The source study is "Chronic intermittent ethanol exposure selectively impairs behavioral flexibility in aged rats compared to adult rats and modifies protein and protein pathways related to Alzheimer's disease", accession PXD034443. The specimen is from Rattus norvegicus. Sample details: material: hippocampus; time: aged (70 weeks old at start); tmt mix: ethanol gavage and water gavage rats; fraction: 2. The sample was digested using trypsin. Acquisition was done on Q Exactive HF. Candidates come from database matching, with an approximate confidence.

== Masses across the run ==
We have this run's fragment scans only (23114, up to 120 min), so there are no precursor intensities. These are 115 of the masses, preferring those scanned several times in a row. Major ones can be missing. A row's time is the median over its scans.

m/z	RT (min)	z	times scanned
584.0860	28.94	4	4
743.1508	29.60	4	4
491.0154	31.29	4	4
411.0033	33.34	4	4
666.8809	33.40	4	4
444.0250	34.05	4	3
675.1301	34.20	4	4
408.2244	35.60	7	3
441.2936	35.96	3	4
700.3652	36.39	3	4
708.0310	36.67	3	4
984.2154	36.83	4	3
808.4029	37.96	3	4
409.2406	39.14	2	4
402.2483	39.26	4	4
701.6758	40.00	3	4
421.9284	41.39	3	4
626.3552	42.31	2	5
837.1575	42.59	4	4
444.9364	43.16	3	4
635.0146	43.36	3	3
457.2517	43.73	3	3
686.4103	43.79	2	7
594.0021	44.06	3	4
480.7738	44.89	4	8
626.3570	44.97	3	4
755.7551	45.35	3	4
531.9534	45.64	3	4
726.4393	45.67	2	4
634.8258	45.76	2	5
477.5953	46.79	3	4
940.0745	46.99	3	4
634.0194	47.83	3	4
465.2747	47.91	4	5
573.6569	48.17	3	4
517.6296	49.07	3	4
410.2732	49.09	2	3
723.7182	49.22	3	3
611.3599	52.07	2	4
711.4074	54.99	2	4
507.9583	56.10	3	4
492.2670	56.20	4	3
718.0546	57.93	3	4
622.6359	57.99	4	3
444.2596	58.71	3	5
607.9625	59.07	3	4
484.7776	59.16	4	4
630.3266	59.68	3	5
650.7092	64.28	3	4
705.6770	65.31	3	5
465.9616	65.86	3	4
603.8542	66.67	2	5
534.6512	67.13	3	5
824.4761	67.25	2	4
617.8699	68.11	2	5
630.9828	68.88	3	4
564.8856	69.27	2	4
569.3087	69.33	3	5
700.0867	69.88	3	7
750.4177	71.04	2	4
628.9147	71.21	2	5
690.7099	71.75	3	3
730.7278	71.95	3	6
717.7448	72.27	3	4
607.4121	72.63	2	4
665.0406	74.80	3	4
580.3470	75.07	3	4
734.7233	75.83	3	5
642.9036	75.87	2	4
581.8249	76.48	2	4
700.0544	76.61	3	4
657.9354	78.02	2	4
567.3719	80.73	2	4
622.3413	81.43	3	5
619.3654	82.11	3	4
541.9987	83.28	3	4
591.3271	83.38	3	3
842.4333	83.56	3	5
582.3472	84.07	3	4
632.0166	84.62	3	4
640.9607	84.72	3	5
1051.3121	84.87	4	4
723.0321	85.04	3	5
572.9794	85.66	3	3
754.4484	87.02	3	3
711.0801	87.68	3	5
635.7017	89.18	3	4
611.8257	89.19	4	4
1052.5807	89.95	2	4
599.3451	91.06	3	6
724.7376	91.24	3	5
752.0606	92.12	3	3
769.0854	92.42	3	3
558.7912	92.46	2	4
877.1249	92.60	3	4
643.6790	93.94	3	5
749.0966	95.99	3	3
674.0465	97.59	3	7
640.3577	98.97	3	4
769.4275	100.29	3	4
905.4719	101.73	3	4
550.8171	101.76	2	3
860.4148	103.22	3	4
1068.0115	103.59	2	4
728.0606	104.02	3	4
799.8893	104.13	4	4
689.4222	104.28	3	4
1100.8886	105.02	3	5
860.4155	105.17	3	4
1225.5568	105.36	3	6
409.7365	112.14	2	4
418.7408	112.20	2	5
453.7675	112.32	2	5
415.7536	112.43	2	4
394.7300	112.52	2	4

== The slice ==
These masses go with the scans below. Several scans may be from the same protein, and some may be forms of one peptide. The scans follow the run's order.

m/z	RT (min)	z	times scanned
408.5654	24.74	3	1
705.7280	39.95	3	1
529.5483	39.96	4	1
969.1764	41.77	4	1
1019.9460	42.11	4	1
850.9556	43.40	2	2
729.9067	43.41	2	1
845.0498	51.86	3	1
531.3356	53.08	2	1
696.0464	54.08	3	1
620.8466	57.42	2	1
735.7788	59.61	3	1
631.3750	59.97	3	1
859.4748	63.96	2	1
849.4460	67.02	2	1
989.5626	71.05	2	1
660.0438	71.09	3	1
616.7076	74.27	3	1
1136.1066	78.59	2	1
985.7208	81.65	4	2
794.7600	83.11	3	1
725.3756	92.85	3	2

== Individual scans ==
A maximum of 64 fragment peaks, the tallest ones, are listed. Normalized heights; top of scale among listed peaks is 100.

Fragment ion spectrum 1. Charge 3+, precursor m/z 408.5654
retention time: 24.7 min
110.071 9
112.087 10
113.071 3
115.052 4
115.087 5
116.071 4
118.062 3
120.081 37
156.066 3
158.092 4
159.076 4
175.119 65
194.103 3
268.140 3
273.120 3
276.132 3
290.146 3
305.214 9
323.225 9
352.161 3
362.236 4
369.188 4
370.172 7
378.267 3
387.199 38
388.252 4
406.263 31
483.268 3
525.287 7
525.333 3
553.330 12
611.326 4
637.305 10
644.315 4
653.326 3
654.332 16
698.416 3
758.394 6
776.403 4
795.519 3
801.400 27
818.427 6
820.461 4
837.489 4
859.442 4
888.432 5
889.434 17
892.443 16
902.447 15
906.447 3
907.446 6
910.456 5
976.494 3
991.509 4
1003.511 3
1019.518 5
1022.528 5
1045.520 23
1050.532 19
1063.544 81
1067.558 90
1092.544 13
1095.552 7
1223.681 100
Fragment assignments:
175.119	y1
290.146	y2
387.199	y3
194.103	y3^2
818.427	y6
406.263	b1
553.330	b2
837.489	b4
525.287	b6^2
158.092	y1-17
273.120	y2-17
369.188	y3-18
370.172	y3-17
654.332	y5-17
801.400	y6-17
820.461	b4-17
378.267	a1
525.333	a2
1223.681	p
112.087	imm R-17
120.081	imm F
305.214	tag ion
Putative peptide: (tmtpro)-TFQRPDR [high]
Source protein: Intercellular adhesion molecule 5 (Icam5, D4A435)

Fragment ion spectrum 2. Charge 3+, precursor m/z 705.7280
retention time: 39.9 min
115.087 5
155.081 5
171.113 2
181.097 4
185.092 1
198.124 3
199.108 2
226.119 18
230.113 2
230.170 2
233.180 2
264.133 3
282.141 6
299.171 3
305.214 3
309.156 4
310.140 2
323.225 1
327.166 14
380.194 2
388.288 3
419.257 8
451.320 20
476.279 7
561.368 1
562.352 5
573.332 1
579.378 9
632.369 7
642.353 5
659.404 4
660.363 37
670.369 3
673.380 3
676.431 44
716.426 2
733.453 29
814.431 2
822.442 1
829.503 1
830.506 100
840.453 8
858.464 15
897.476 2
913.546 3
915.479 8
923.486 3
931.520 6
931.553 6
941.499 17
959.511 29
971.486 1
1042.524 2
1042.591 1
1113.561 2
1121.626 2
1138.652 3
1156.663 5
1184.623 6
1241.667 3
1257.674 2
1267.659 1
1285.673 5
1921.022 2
Fragment assignments:
451.320	y1
579.378	y2
676.431	y3
733.453	y4
830.506	y5
931.553	y6
1156.663	y8
419.257	b1
476.279	b2
573.332	b3
660.363	b4
858.464	b6
959.511	b7
1184.623	b9
1285.673	b10
561.368	y2-18
562.352	y2-17
659.404	y3-17
716.426	y4-17
913.546	y6-18
1042.591	y7-17
1138.652	y8-18
642.353	b4-18
840.453	b6-18
941.499	b7-18
1267.659	b10-18
632.369	a4
931.520	a7
1257.674	a10
155.081	internal GP
171.113	internal PT-28
181.097	internal PT-18
185.092	internal PS
198.124	internal PQ-28
199.108	internal PT
226.119	internal PQ
230.113	internal QT
309.156	internal TPQ-18
327.166	internal TPQ
380.194	internal PGPQ
305.214	tag ion
Putative peptide: (tmtpro)-NGPSPTTPQTPGPQK(tmtpro) [high]
Source protein: Centrosomal protein 170B (Cep170b, D4A1G8)

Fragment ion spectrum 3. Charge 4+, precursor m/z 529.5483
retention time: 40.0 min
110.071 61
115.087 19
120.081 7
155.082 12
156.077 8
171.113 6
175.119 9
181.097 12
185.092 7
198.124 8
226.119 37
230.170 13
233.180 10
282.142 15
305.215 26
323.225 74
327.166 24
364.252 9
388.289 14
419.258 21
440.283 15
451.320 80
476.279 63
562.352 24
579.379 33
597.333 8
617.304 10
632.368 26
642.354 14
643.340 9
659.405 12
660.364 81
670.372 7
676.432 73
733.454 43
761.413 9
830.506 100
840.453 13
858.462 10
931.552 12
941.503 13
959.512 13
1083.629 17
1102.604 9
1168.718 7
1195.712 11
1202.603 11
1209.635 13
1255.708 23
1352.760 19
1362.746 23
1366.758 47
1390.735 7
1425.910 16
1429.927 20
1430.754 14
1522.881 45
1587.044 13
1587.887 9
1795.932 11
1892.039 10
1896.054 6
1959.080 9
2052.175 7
The same neutral mass as scan 2, at another charge and at about the same time. Shared peaks include scan 2's b6, b7, y1, y2, y3, y4, y5 and y6.
Fragment assignments:
451.320	y1
579.379	y2
676.432	y3
733.454	y4
830.506	y5
931.552	y6
419.258	b1
476.279	b2
660.364	b4
858.462	b6
959.512	b7
562.352	y2-17
659.405	y3-17
642.354	b4-18
643.340	b4-17
840.453	b6-18
941.503	b7-18
632.368	a4
155.082	internal GP
185.092	internal PS
198.124	internal PQ-28
226.119	internal PQ
327.166	internal TPQ
305.215	tag ion
Putative peptide: (tmtpro)-NGPSPTTPQTPGPQK(tmtpro) [high]
Source protein: Centrosomal protein 170B (Cep170b, D4A1G8)

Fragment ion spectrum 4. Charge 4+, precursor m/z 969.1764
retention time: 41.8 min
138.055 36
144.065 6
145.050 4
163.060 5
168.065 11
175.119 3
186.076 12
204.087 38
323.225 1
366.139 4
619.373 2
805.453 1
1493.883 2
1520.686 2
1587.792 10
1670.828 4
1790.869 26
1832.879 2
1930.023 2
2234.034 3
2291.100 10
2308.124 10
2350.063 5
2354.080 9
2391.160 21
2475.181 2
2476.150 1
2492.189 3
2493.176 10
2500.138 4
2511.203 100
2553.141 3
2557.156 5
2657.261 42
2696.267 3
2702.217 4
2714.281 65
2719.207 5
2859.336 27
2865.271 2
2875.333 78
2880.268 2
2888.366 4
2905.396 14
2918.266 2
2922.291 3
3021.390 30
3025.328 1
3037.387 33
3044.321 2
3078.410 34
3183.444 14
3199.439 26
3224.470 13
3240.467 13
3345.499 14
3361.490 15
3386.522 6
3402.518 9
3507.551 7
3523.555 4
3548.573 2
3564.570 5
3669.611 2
Fragment assignments: no assignments
Putative peptide: unknown

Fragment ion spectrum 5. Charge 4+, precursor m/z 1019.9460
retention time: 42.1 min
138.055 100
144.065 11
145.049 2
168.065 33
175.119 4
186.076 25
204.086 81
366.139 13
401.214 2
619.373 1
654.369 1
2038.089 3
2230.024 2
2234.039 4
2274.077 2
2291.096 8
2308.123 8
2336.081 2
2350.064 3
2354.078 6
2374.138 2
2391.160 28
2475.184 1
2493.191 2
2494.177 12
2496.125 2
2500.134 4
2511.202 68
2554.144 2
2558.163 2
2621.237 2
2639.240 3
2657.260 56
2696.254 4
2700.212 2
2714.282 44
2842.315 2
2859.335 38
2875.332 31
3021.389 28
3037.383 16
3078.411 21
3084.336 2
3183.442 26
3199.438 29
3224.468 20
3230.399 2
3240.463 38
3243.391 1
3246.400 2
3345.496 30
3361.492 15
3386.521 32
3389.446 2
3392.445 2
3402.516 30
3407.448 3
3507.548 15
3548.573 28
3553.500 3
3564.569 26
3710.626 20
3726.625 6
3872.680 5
Fragment assignments:
175.119	y1
401.214	y3
654.369	y5
619.373	b4
138.055	ox HexNAc fragment
144.065	ox HexNAc fragment
168.065	ox HexNAc-2H2O
186.076	ox HexNAc-H2O
204.086	ox HexNAc
366.139	ox HexHexNAc
2308.123	Y0
2511.202	Y1
2657.260	Y1+Fuc
2714.282	Y2
Putative peptide: (tmtpro)-GGSLWLN(HexNAc4Hex5Fuc1)C(cam)STNC(cam)PRPER [fairly high]
Source protein: Intercellular adhesion molecule 5 (Icam5, D4A435)

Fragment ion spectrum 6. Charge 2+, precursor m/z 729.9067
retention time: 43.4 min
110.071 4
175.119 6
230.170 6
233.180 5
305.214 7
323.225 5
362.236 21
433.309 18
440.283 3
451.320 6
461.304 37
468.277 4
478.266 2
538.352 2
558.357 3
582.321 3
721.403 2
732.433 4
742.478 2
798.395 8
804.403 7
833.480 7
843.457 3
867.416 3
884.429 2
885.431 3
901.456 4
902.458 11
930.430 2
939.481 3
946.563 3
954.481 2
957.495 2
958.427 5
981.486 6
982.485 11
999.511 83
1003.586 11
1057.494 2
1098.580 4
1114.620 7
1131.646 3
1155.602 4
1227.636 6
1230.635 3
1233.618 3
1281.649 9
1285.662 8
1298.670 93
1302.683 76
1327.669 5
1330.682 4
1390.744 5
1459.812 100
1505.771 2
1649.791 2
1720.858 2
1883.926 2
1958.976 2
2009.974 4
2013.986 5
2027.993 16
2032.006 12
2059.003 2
Fragment assignments:
175.119	y1
804.403	y7
901.456	y8
362.236	b1
461.304	b2
558.357	b3
884.429	y8-17
981.486	y9-17
433.309	a2
305.214	tag ion
Putative peptide: (tmtpro)-GVPPPSVSC(cam)VR [high]
Source protein: Intercellular adhesion molecule 5 (Icam5, D4A435)

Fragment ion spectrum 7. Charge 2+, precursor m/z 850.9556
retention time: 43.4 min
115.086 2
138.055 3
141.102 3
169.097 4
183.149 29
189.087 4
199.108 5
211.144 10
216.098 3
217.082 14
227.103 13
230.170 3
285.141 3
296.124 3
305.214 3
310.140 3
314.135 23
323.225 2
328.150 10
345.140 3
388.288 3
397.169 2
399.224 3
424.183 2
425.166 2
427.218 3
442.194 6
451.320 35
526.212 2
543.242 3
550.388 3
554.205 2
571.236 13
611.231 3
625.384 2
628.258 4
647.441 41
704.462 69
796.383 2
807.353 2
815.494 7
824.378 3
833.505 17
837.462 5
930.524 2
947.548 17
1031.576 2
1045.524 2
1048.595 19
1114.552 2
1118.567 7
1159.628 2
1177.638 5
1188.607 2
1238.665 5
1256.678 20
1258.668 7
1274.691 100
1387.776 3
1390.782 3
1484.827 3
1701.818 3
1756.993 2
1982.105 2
Fragment assignments:
451.320	y1
550.388	y2
647.441	y3
704.462	y4
833.505	y5
947.548	y6
1048.595	y7
1177.638	y8
1274.691	y9
1387.776	y10
1484.827	y11
217.082	b2
314.135	b3
427.218	b4
815.494	y5-18
930.524	y6-17
1031.576	y7-17
1159.628	y8-18
1256.678	y9-18
296.124	b3-18
189.087	a2
399.224	a4
183.149	internal PI-28
199.108	internal EP-28
211.144	internal PI
216.098	internal TN
227.103	internal EP
310.140	internal PET-18
328.150	internal PET
345.140	internal ETN
442.194	internal PETN
571.236	internal PETNE
628.258	internal PETNEG
305.214	tag ion
Putative peptide: SEPIPETNEGPVK(tmtpro) [high]
Source protein: Protein disulfide-isomerase A3 (Pdia3, P11598)

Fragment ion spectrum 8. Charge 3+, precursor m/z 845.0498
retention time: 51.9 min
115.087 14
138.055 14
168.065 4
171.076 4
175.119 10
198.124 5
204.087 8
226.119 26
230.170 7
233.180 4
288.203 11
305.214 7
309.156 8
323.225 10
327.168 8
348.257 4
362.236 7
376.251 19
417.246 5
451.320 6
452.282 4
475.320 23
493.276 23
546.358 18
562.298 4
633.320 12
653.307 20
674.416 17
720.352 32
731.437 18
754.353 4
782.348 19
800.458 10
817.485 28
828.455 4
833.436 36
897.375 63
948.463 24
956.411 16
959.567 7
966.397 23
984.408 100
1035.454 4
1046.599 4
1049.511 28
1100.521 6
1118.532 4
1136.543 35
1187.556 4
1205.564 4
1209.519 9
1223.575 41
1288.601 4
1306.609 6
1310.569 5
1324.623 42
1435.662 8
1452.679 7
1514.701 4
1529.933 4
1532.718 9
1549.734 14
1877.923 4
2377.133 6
Fragment assignments:
175.119	y1
288.203	y2
417.246	y3
633.320	y5
720.352	y6
833.436	y7
948.463	y8
1049.511	y9
1136.543	y10
1223.575	y11
1324.623	y12
1452.679	y13
1549.734	y14
362.236	b1
493.276	b2
653.307	b3
782.348	b4
897.375	b5
984.408	b6
1209.519	b8
1310.569	b9
1118.532	y10-18
1205.564	y11-18
1306.609	y12-18
1435.662	y13-17
1532.718	y14-17
966.397	b6-18
754.353	a4
956.411	a6
198.124	internal PQ-28
226.119	internal PQ
309.156	internal PQT-18
327.168	internal PQT
305.214	tag ion
Putative peptide: (tmtpro)-GMC(cam)EDSPQTSSTDLSSEELR [high]
Source protein: Ataxin-3 (Atxn3, O35815)

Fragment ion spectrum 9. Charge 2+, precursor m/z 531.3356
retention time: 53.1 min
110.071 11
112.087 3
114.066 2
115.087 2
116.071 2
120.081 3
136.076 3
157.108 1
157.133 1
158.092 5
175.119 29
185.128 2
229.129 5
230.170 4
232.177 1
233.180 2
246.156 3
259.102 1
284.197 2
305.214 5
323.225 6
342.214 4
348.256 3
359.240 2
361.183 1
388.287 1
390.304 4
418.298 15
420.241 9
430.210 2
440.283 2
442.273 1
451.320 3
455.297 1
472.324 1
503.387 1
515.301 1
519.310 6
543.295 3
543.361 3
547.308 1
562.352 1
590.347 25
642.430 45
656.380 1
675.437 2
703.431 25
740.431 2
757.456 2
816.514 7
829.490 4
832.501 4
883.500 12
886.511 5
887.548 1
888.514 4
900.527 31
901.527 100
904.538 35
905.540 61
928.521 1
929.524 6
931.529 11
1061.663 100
Fragment assignments:
175.119	y1
246.156	y2
359.240	y3
472.324	y4
543.361	y5
642.430	y6
420.241	b1
519.310	b2
590.347	b3
703.431	b4
816.514	b5
887.548	b6
157.108	y1-18
158.092	y1-17
229.129	y2-17
342.214	y3-17
455.297	y4-17
562.352	a3
675.437	a4
1061.663	p
284.197	internal VAI
112.087	imm R-17
305.214	tag ion
Putative peptide: (tmtpro)-DVAILAR [high]
Source protein: Centrosomal protein 170B (Cep170b, D4A1G8)

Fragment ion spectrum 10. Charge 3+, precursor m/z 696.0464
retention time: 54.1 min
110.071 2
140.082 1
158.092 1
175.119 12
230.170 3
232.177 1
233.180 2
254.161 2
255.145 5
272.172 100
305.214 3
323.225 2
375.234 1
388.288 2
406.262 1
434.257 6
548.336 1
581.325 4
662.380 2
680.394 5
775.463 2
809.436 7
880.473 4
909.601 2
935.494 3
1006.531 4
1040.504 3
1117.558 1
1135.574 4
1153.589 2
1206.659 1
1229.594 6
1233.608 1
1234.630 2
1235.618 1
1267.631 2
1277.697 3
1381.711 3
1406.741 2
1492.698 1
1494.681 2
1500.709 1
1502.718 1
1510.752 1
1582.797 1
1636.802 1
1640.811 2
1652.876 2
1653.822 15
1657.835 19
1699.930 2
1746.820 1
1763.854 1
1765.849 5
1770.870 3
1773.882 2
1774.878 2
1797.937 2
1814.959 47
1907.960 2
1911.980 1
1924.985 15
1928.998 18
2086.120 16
Fragment assignments:
175.119	y1
272.172	y2
1206.659	y7
1277.697	y8
1406.741	y9
1652.876	y11
434.257	b1
581.325	b2
680.394	b3
809.436	b4
880.473	b5
1040.504	b6
1153.589	b7
1267.631	b8
1699.930	b9
1814.959	b10
158.092	y1-17
254.161	y2-18
255.145	y2-17
662.380	b3-18
1135.574	b7-18
1797.937	b10-17
406.262	a1
2086.120	p
548.336	internal K(tmtpro)D
775.463	internal LNK(tmtpro)D
305.214	tag ion
Putative peptide: (tmtpro)-EFVEAC(cam)LNK(tmtpro)DPR [high]
Source protein: non-specific serine/threonine protein kinase (Stk25, A0A8I5ZQ80)

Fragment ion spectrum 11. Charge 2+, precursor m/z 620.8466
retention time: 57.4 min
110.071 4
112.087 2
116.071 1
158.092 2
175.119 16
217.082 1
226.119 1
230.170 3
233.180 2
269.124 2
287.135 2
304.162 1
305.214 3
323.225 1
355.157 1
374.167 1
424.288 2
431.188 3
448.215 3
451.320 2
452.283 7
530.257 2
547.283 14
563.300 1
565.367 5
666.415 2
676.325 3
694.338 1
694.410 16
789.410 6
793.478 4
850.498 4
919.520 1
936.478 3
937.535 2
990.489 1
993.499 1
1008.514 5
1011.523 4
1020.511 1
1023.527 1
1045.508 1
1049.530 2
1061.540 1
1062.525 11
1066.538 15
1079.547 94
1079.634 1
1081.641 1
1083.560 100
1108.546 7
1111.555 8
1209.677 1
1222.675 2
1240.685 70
Fragment assignments:
175.119	y1
304.162	y2
448.215	y4
547.283	y5
676.325	y6
789.410	y7
452.283	b1
565.367	b2
694.410	b3
793.478	b4
850.498	b5
937.535	b6
158.092	y1-17
287.135	y2-17
374.167	y3-17
431.188	y4-17
530.257	y5-17
919.520	b6-18
424.288	a1
666.415	a3
1240.685	p
112.087	imm R-17
305.214	tag ion
Putative peptide: (tmtpro)-FLEVGSER [high]
Source protein: Intercellular adhesion molecule 5 (Icam5, D4A435)

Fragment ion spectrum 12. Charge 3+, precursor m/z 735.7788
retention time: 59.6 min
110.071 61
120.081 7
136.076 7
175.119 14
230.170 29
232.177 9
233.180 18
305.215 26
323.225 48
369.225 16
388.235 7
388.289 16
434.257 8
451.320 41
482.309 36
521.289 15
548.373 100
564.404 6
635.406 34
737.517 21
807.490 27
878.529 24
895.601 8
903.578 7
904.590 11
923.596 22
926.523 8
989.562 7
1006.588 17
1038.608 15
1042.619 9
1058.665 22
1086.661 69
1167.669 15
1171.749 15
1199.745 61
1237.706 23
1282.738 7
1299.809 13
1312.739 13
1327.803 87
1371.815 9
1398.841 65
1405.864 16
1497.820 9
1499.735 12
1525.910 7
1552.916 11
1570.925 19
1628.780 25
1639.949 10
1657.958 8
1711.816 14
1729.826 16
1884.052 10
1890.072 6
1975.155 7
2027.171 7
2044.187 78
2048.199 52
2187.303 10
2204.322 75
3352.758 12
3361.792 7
Fragment assignments:
451.320	y1
548.373	y2
635.406	y3
807.490	y5
878.529	y6
1006.588	y7
1282.738	y9
737.517	b1
923.596	b2
1086.661	b3
1199.745	b4
1327.803	b5
1398.841	b6
1570.925	b8
1657.958	b9
989.562	y7-17
1552.916	b8-18
1639.949	b9-18
895.601	a2
1058.665	a3
1171.749	a4
1299.809	a5
136.076	imm Y
305.215	tag ion
Putative peptide: (tmtpro)-K(tmtpro)WYIQAATSPK(tmtpro) [high]
Source protein: Voltage-dependent calcium channel subunit alpha-2/delta-3 (Cacna2d3, Q8CFG5)

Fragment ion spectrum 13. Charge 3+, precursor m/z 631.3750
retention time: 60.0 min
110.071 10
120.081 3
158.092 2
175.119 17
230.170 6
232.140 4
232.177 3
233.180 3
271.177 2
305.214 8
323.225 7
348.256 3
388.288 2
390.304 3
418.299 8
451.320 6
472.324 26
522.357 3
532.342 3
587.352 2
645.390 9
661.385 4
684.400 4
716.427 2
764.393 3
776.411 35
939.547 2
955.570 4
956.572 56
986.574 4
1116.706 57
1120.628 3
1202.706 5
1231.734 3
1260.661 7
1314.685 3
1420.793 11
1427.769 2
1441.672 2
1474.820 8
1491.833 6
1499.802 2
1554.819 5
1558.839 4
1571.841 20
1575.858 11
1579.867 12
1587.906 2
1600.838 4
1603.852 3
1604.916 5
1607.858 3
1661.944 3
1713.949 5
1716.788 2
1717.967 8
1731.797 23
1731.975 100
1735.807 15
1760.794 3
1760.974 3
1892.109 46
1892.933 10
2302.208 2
Fragment assignments:
175.119	y1
472.324	y4
587.352	y5
1116.706	y7
1231.734	y8
1474.820	y10
418.299	b1
532.342	b2
661.385	b3
776.411	b4
1420.793	b7
1491.833	b8
1604.916	b9
158.092	y1-17
271.177	y2-17
390.304	a1
1892.109	p
645.390	internal DPK(tmtpro)
716.427	internal PK(tmtpro)DA
305.214	tag ion
Putative peptide: (tmtpro)-INEDPK(tmtpro)DALLR [high]
Source protein: Kinesin-like protein (Kif3a, A0A8I6AP89)

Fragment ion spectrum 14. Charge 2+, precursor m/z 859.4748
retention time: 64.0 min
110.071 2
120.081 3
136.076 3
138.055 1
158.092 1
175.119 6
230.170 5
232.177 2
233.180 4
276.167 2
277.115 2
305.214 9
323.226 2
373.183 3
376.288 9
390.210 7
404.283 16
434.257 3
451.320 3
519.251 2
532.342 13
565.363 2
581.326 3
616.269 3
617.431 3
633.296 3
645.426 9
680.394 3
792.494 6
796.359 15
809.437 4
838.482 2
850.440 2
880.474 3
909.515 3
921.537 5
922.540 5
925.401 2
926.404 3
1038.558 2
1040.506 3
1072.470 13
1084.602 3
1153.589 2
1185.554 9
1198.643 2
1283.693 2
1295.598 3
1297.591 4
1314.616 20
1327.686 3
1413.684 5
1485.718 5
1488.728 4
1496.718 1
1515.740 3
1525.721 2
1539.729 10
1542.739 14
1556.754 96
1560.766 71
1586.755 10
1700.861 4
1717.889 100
Against scan 10, the neutral mass is about 368.18 Da lighter. The peaks in common include that scan's b1, b2, b3, b4, b5, b6 and b7. Moved by the same mass: scan 10's y7 to 838.482 (y4 here), y8 to 909.515 (y5 here), y9 to 1038.558 (y6 here).
Fragment assignments:
451.320	y1
565.363	y2
838.482	y4
909.515	y5
1038.558	y6
434.257	b1
581.326	b2
680.394	b3
809.437	b4
880.474	b5
1040.506	b6
1153.589	b7
120.081	imm F
305.214	tag ion
Putative peptide: (tmtpro)-EFVEAC(cam)LNK(tmtpro) [fairly high]
Source protein: non-specific serine/threonine protein kinase (Stk25, A0A8I5ZQ80)
Apparently also in the isolation window: (tmtpro)-VQIFEYNENTR (2+), giving y1 175.119, y2 276.167, y3 390.210, y4 519.251, b2 532.342, y5 633.296, b3 645.426, b4 792.494, y6 796.359, b5 921.537, y7 925.401, y8 1072.470, b6 1084.602, y9 1185.554, b7 1198.643, b8 1327.686

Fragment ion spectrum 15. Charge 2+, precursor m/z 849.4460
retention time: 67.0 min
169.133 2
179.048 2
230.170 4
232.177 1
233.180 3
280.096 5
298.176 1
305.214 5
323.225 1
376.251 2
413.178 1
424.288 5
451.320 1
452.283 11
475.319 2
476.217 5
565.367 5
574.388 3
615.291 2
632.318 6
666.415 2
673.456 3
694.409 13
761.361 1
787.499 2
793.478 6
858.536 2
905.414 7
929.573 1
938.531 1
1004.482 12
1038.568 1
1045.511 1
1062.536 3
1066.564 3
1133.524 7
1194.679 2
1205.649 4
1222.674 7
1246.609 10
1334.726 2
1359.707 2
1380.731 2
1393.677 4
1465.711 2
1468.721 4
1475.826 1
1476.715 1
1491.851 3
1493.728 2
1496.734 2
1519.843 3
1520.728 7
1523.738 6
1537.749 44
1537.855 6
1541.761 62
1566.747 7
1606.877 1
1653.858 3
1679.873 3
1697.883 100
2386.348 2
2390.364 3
Against scan 11, the neutral mass is about 457.20 Da heavier. The peaks in common include that scan's b1, b2, b3 and b4. Moved by the same mass: that scan's y1 to 632.318 (y5 here), y2 to 761.361 (y6 here), y4 to 905.414 (y8 here), y5 to 1004.482 (y9 here), y6 to 1133.524 (y10 here).
Fragment assignments:
179.048	y1
280.096	y2
476.217	y4
632.318	y5
761.361	y6
905.414	y8
1004.482	y9
1133.524	y10
1246.609	y11
452.283	b1
565.367	b2
694.409	b3
793.478	b4
1066.564	b7
1222.674	b8
1519.843	b11
615.291	y5-17
1205.649	b8-17
424.288	a1
666.415	a3
1194.679	a8
1491.851	a11
1697.883	p
298.176	internal PVT
305.214	tag ion
Putative peptide: (tmtpro)-FLEVGSERPVTC(cam) [high]
Source protein: Intercellular adhesion molecule 5 (Icam5, D4A435)

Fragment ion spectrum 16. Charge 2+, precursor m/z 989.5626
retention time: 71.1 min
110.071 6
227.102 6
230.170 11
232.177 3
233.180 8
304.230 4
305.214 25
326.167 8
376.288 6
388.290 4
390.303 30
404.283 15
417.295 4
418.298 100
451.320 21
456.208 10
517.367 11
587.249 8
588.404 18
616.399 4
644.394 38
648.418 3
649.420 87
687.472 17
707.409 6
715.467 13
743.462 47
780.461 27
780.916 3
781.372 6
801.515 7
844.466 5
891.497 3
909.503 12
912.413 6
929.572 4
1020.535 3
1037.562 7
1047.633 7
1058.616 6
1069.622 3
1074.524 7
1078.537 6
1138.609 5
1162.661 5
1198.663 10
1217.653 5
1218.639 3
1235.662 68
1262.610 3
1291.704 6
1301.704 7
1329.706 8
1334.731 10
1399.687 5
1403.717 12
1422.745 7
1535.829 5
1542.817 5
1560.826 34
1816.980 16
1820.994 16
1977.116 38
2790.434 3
Fragment assignments:
451.320	y1
649.420	y3
780.461	y4
909.503	y5
1037.562	y6
1138.609	y7
1235.662	y8
1334.731	y9
1560.826	y11
780.916	y11^2
418.298	b1
644.394	b3
743.462	b4
1069.622	b7
1198.663	b8
1329.706	b9
891.497	y5-18
1020.535	y6-17
1217.653	y8-18
1218.639	y8-17
1542.817	y11-18
390.303	a1
616.399	a3
715.467	a4
1301.704	a9
227.102	internal PE
456.208	internal PTQE
587.249	internal PTQEM
305.214	tag ion
Putative peptide: (tmtpro)-LPEVPTQEMPTK(tmtpro) [high]
Source protein: Centrosomal protein 170B (Cep170b, D4A1G8)

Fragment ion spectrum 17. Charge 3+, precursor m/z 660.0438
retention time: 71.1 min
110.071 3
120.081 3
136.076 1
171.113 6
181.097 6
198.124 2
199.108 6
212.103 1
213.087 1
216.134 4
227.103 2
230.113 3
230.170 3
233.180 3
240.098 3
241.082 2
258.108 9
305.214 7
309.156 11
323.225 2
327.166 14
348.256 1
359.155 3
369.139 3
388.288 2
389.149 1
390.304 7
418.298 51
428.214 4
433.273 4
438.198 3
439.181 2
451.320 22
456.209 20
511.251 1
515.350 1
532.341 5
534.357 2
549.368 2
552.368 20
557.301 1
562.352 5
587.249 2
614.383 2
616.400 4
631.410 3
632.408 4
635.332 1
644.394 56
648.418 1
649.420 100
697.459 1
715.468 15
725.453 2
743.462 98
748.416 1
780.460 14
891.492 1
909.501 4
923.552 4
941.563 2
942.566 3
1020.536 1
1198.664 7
Same neutral mass as scan 16, at another charge and at about the same time. Recurring here: that scan's b1, b3, b4, b8, y1, y3, y4 and y5.
Fragment assignments:
451.320	y1
552.368	y2
649.420	y3
780.460	y4
909.501	y5
418.298	b1
515.350	b2
644.394	b3
743.462	b4
941.563	b6
1198.664	b8
534.357	y2-18
631.410	y3-18
891.492	y5-18
1020.536	y6-17
725.453	b4-18
923.552	b6-18
390.304	a1
616.400	a3
715.468	a4
171.113	internal PT-28
181.097	internal PT-18
199.108	internal PT
212.103	internal TQ-18
227.103	internal PE
230.113	internal TQ
240.098	internal QE-18
258.108	internal QE
309.156	internal PTQ-18
327.166	internal PTQ
359.155	internal TQE
389.149	internal QEM
456.209	internal PTQE
587.249	internal PTQEM
305.214	tag ion
Putative peptide: (tmtpro)-LPEVPTQEMPTK(tmtpro) [high]
Source protein: Centrosomal protein 170B (Cep170b, D4A1G8)

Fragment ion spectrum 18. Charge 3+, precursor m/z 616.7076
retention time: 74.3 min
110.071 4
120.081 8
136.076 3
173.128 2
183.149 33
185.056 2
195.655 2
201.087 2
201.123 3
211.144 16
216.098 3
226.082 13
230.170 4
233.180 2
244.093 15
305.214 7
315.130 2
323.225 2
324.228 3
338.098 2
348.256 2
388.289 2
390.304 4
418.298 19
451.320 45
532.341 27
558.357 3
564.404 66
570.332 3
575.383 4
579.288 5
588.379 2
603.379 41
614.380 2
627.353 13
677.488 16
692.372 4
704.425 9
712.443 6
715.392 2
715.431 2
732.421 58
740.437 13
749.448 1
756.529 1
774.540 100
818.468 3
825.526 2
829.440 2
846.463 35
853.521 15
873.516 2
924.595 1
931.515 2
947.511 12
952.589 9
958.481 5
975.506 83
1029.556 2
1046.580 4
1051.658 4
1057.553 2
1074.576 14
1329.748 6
Fragment assignments:
451.320	y1
564.404	y2
677.488	y3
774.540	y4
418.298	b1
532.341	b2
603.379	b3
732.421	b4
846.463	b5
975.506	b6
1074.576	b7
756.529	y4-18
715.392	b4-17
829.440	b5-17
958.481	b6-17
1057.553	b7-17
390.304	a1
575.383	a3
704.425	a4
818.468	a5
947.511	a6
1046.580	a7
183.149	internal PI-28
201.087	internal AE
211.144	internal PI
216.098	internal EN-28
226.082	internal EN-18
244.093	internal EN
315.130	internal NAE
324.228	internal PIL
305.214	tag ion
Putative peptide: (tmtpro)-INAENEVPILK(tmtpro) [high]
Source protein: Centrosomal protein 170B (Cep170b, D4A1G8)

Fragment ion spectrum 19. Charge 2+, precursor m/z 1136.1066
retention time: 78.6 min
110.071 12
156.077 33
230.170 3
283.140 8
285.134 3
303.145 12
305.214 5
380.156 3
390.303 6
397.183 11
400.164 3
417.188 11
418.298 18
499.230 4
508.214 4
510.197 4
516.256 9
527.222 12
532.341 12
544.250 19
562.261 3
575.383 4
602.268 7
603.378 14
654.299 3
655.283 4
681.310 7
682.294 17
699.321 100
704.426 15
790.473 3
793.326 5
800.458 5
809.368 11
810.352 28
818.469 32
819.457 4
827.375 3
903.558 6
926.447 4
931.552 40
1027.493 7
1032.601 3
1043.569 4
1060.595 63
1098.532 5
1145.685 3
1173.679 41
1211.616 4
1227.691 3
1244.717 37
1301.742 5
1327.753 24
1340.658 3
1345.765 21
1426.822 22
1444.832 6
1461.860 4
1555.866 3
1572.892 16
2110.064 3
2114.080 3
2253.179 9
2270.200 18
Fragment assignments:
156.077	y1
303.145	y2
417.188	y3
602.268	y5
699.321	y6
827.375	y7
926.447	y8
1027.493	y9
1098.532	y10
1211.616	y11
1340.658	y12
418.298	b1
532.341	b2
603.378	b3
704.426	b4
818.469	b5
931.552	b6
1060.595	b7
1173.679	b8
1244.717	b9
1345.765	b10
1444.832	b11
1572.892	b12
285.134	y2-18
400.164	y3-17
682.294	y6-17
810.352	y7-17
800.458	b5-18
1043.569	b7-17
1227.691	b9-17
1327.753	b10-18
1426.822	b11-18
1555.866	b12-17
390.303	a1
575.383	a3
790.473	a5
903.558	a6
1032.601	a7
1145.685	a8
283.140	internal QPG
397.183	internal PGQN
544.250	internal PGQNF
110.071	imm H
305.214	tag ion
Putative peptide: (tmtpro)-LNATNIELATVQPGQNFH [high]
Source protein: Proteasome subunit alpha type-5 (Psma5, P34064)

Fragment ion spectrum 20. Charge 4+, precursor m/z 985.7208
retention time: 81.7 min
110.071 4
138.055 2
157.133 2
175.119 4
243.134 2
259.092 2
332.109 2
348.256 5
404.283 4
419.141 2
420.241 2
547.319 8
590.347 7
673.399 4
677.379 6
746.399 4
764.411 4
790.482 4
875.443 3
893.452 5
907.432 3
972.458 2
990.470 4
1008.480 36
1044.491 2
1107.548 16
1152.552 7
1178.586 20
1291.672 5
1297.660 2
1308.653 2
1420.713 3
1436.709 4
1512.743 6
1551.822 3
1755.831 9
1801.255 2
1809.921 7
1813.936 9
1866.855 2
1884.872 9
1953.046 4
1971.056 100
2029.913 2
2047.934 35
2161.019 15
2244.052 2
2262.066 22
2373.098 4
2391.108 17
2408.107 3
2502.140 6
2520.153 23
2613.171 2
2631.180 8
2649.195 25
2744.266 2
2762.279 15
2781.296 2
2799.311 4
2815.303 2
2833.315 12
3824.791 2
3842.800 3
Fragment assignments:
175.119	y1
547.319	y5
1152.552	y10
1308.653	y11
1512.743	y13
1755.831	y15
1884.872	y16
2047.934	y17
2161.019	y18
2262.066	y19
2391.108	y20
2520.153	y21
2649.195	y22
2762.279	y23
2833.315	y24
404.283	b1
590.347	b3
677.379	b4
764.411	b5
893.452	b6
1008.480	b7
1107.548	b8
1178.586	b9
1291.672	b10
1420.713	b11
1866.855	y16-18
2029.913	y17-18
2244.052	y19-18
2373.098	y20-18
2502.140	y21-18
2631.180	y22-18
2744.266	y23-18
2815.303	y24-18
746.399	b5-18
875.443	b6-18
990.470	b7-18
243.134	internal LE
259.092	internal EE
332.109	internal SED
419.141	internal SSED
Putative peptide: (tmtpro)-VGESSEDVALEEETIYENEGFRPYTEDTLSAR [high]
Source protein: SH3 and PX domains 2A (Sh3pxd2a, A0ABK0LP68)

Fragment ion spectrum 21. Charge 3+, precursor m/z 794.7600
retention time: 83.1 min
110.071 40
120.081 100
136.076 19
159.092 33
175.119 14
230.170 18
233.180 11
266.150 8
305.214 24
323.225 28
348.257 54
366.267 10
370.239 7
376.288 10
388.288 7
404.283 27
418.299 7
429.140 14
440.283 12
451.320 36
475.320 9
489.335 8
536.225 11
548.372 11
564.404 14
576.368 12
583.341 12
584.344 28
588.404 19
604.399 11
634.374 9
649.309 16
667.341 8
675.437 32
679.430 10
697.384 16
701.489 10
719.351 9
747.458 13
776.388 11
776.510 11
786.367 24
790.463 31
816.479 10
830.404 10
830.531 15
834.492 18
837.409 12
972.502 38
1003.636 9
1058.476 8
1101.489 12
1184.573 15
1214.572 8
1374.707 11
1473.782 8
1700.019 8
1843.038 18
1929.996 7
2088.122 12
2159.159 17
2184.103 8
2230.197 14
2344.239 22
Fragment assignments:
175.119	y1
719.351	y7
972.502	y10
1184.573	y12
634.374	b3
747.458	b4
834.492	b5
816.479	b5-18
305.214	tag ion
Putative peptide: (tmtpro)-ESLLSPPAVPDPGVMTPGSAR [fairly high]
Source protein: Centrosomal protein 170B (Cep170b, D4A1G8)

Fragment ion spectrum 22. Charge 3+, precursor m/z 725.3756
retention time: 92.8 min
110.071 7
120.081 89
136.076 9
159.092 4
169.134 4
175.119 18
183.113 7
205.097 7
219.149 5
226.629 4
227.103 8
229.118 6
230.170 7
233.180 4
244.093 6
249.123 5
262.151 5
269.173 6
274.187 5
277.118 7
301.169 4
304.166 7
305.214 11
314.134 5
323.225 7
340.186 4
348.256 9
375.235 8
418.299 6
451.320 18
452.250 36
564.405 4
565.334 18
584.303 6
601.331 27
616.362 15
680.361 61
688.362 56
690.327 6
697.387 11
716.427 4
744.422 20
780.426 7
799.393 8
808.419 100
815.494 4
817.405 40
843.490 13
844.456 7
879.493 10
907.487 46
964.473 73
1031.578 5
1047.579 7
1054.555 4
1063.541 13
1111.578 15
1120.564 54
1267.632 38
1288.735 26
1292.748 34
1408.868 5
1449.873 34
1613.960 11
Fragment assignments:
175.119	y1
262.151	y2
375.235	y3
601.331	y5
301.169	y5^2
688.362	y6
817.405	y7
964.473	y8
1063.541	y9
1120.564	y10
1267.632	y11
452.250	b1
565.334	b2
680.361	b3
808.419	b4
907.487	b5
1054.555	b6
1111.578	b7
584.303	y5-17
799.393	y7-18
616.362	b3-64
744.422	b4-64
843.490	b5-64
1047.579	b7-64
780.426	a4
879.493	a5
205.097	internal FG
227.103	internal PE
229.118	internal ID
244.093	internal DQ
249.123	internal FE-28
277.118	internal FE
304.166	internal VFG
314.134	internal ESP
340.186	internal PEL
120.081	imm F
305.214	tag ion
Putative peptide: (tmtpro)-M(ox)IDQVFGVFESPELSR [high]
Source protein: Centrosomal protein 170B (Cep170b, D4A1G8)

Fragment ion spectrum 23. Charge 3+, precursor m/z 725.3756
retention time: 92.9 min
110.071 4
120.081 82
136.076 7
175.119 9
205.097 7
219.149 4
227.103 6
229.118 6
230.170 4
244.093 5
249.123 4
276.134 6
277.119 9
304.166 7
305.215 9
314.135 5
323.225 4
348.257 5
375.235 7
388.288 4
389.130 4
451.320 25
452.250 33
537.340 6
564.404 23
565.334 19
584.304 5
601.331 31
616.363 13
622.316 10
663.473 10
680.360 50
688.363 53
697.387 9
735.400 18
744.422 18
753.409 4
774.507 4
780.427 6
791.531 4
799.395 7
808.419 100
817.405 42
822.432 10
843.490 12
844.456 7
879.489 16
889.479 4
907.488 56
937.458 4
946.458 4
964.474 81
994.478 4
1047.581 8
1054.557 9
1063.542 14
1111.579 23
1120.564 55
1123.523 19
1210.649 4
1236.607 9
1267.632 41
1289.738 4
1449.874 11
The same precursor as scan 22 and at about the same time. The peaks in common include that scan's y3, y5, y6, y7, y8, y9, y10 and y11.
Fragment assignments:
175.119	y1
375.235	y3
601.331	y5
688.363	y6
817.405	y7
964.474	y8
1063.542	y9
1120.564	y10
1267.632	y11
452.250	b1
565.334	b2
680.360	b3
808.419	b4
907.488	b5
1054.557	b6
1111.579	b7
1210.649	b8
584.304	y5-17
799.395	y7-18
946.458	y8-18
616.363	b3-64
744.422	b4-64
843.490	b5-64
889.479	b5-18
1047.581	b7-64
537.340	a2
780.427	a4
879.489	a5
205.097	internal FG
227.103	internal PE
229.118	internal ID
244.093	internal DQ
249.123	internal FE-28
277.119	internal FE
304.166	internal VFG
314.135	internal ESP
120.081	imm F
305.215	tag ion
Putative peptide: (tmtpro)-M(ox)IDQVFGVFESPELSR [high]
Source protein: Centrosomal protein 170B (Cep170b, D4A1G8)

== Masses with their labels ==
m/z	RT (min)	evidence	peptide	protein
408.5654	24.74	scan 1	(tmtpro)-TFQRPDR	Icam5
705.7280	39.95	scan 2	(tmtpro)-NGPSPTTPQTPGPQK(tmtpro)	Cep170b
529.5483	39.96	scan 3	(tmtpro)-NGPSPTTPQTPGPQK(tmtpro)	Cep170b
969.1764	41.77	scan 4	unlabelled	-
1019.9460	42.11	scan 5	(tmtpro)-GGSLWLN(HexNAc4Hex5Fuc1)C(cam)STNC(cam)PRPER	Icam5
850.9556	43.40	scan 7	SEPIPETNEGPVK(tmtpro)	Pdia3
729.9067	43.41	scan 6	(tmtpro)-GVPPPSVSC(cam)VR	Icam5
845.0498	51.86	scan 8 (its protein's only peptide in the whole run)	(tmtpro)-GMC(cam)EDSPQTSSTDLSSEELR	Atxn3 (rests on one peptide)
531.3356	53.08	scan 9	(tmtpro)-DVAILAR	Cep170b
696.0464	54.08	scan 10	(tmtpro)-EFVEAC(cam)LNK(tmtpro)DPR	Stk25
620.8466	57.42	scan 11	(tmtpro)-FLEVGSER	Icam5
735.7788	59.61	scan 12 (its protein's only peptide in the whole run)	(tmtpro)-K(tmtpro)WYIQAATSPK(tmtpro)	Cacna2d3 (rests on one peptide)
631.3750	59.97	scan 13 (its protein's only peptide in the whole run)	(tmtpro)-INEDPK(tmtpro)DALLR	Kif3a (rests on one peptide)
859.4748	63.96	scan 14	(tmtpro)-EFVEAC(cam)LNK(tmtpro)	Stk25
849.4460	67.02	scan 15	(tmtpro)-FLEVGSERPVTC(cam)	Icam5
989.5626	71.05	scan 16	(tmtpro)-LPEVPTQEMPTK(tmtpro)	Cep170b
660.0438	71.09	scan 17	(tmtpro)-LPEVPTQEMPTK(tmtpro)	Cep170b
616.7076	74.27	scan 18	(tmtpro)-INAENEVPILK(tmtpro)	Cep170b
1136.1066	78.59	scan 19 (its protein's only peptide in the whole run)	(tmtpro)-LNATNIELATVQPGQNFH	Psma5 (rests on one peptide)
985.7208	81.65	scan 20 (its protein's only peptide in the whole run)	(tmtpro)-VGESSEDVALEEETIYENEGFRPYTEDTLSAR	Sh3pxd2a (rests on one peptide)
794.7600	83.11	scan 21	(tmtpro)-ESLLSPPAVPDPGVMTPGSAR	Cep170b
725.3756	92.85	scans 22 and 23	(tmtpro)-M(ox)IDQVFGVFESPELSR	Cep170b

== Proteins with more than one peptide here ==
- Scans 1, 5, 6, 11 and 15: 5 peptides of Intercellular adhesion molecule 5 (Icam5, D4A435). These scans cover residues 48-64, 116-122, 238-249 and 518-528 of its 917 residues.
- Scans 2, 3, 9, 16, 17, 18, 21, 22 and 23: 6 peptides of Centrosomal protein 170B (Cep170b, D4A1G8). These scans cover residues 239-250, 585-600, 962-997, 1321-1327 and 1462-1472 of its 1575 residues.
- Scans 10 and 14: 2 peptides of non-specific serine/threonine protein kinase (Stk25, A0A8I5ZQ80). These scans cover residues 257-268 of its 438 residues.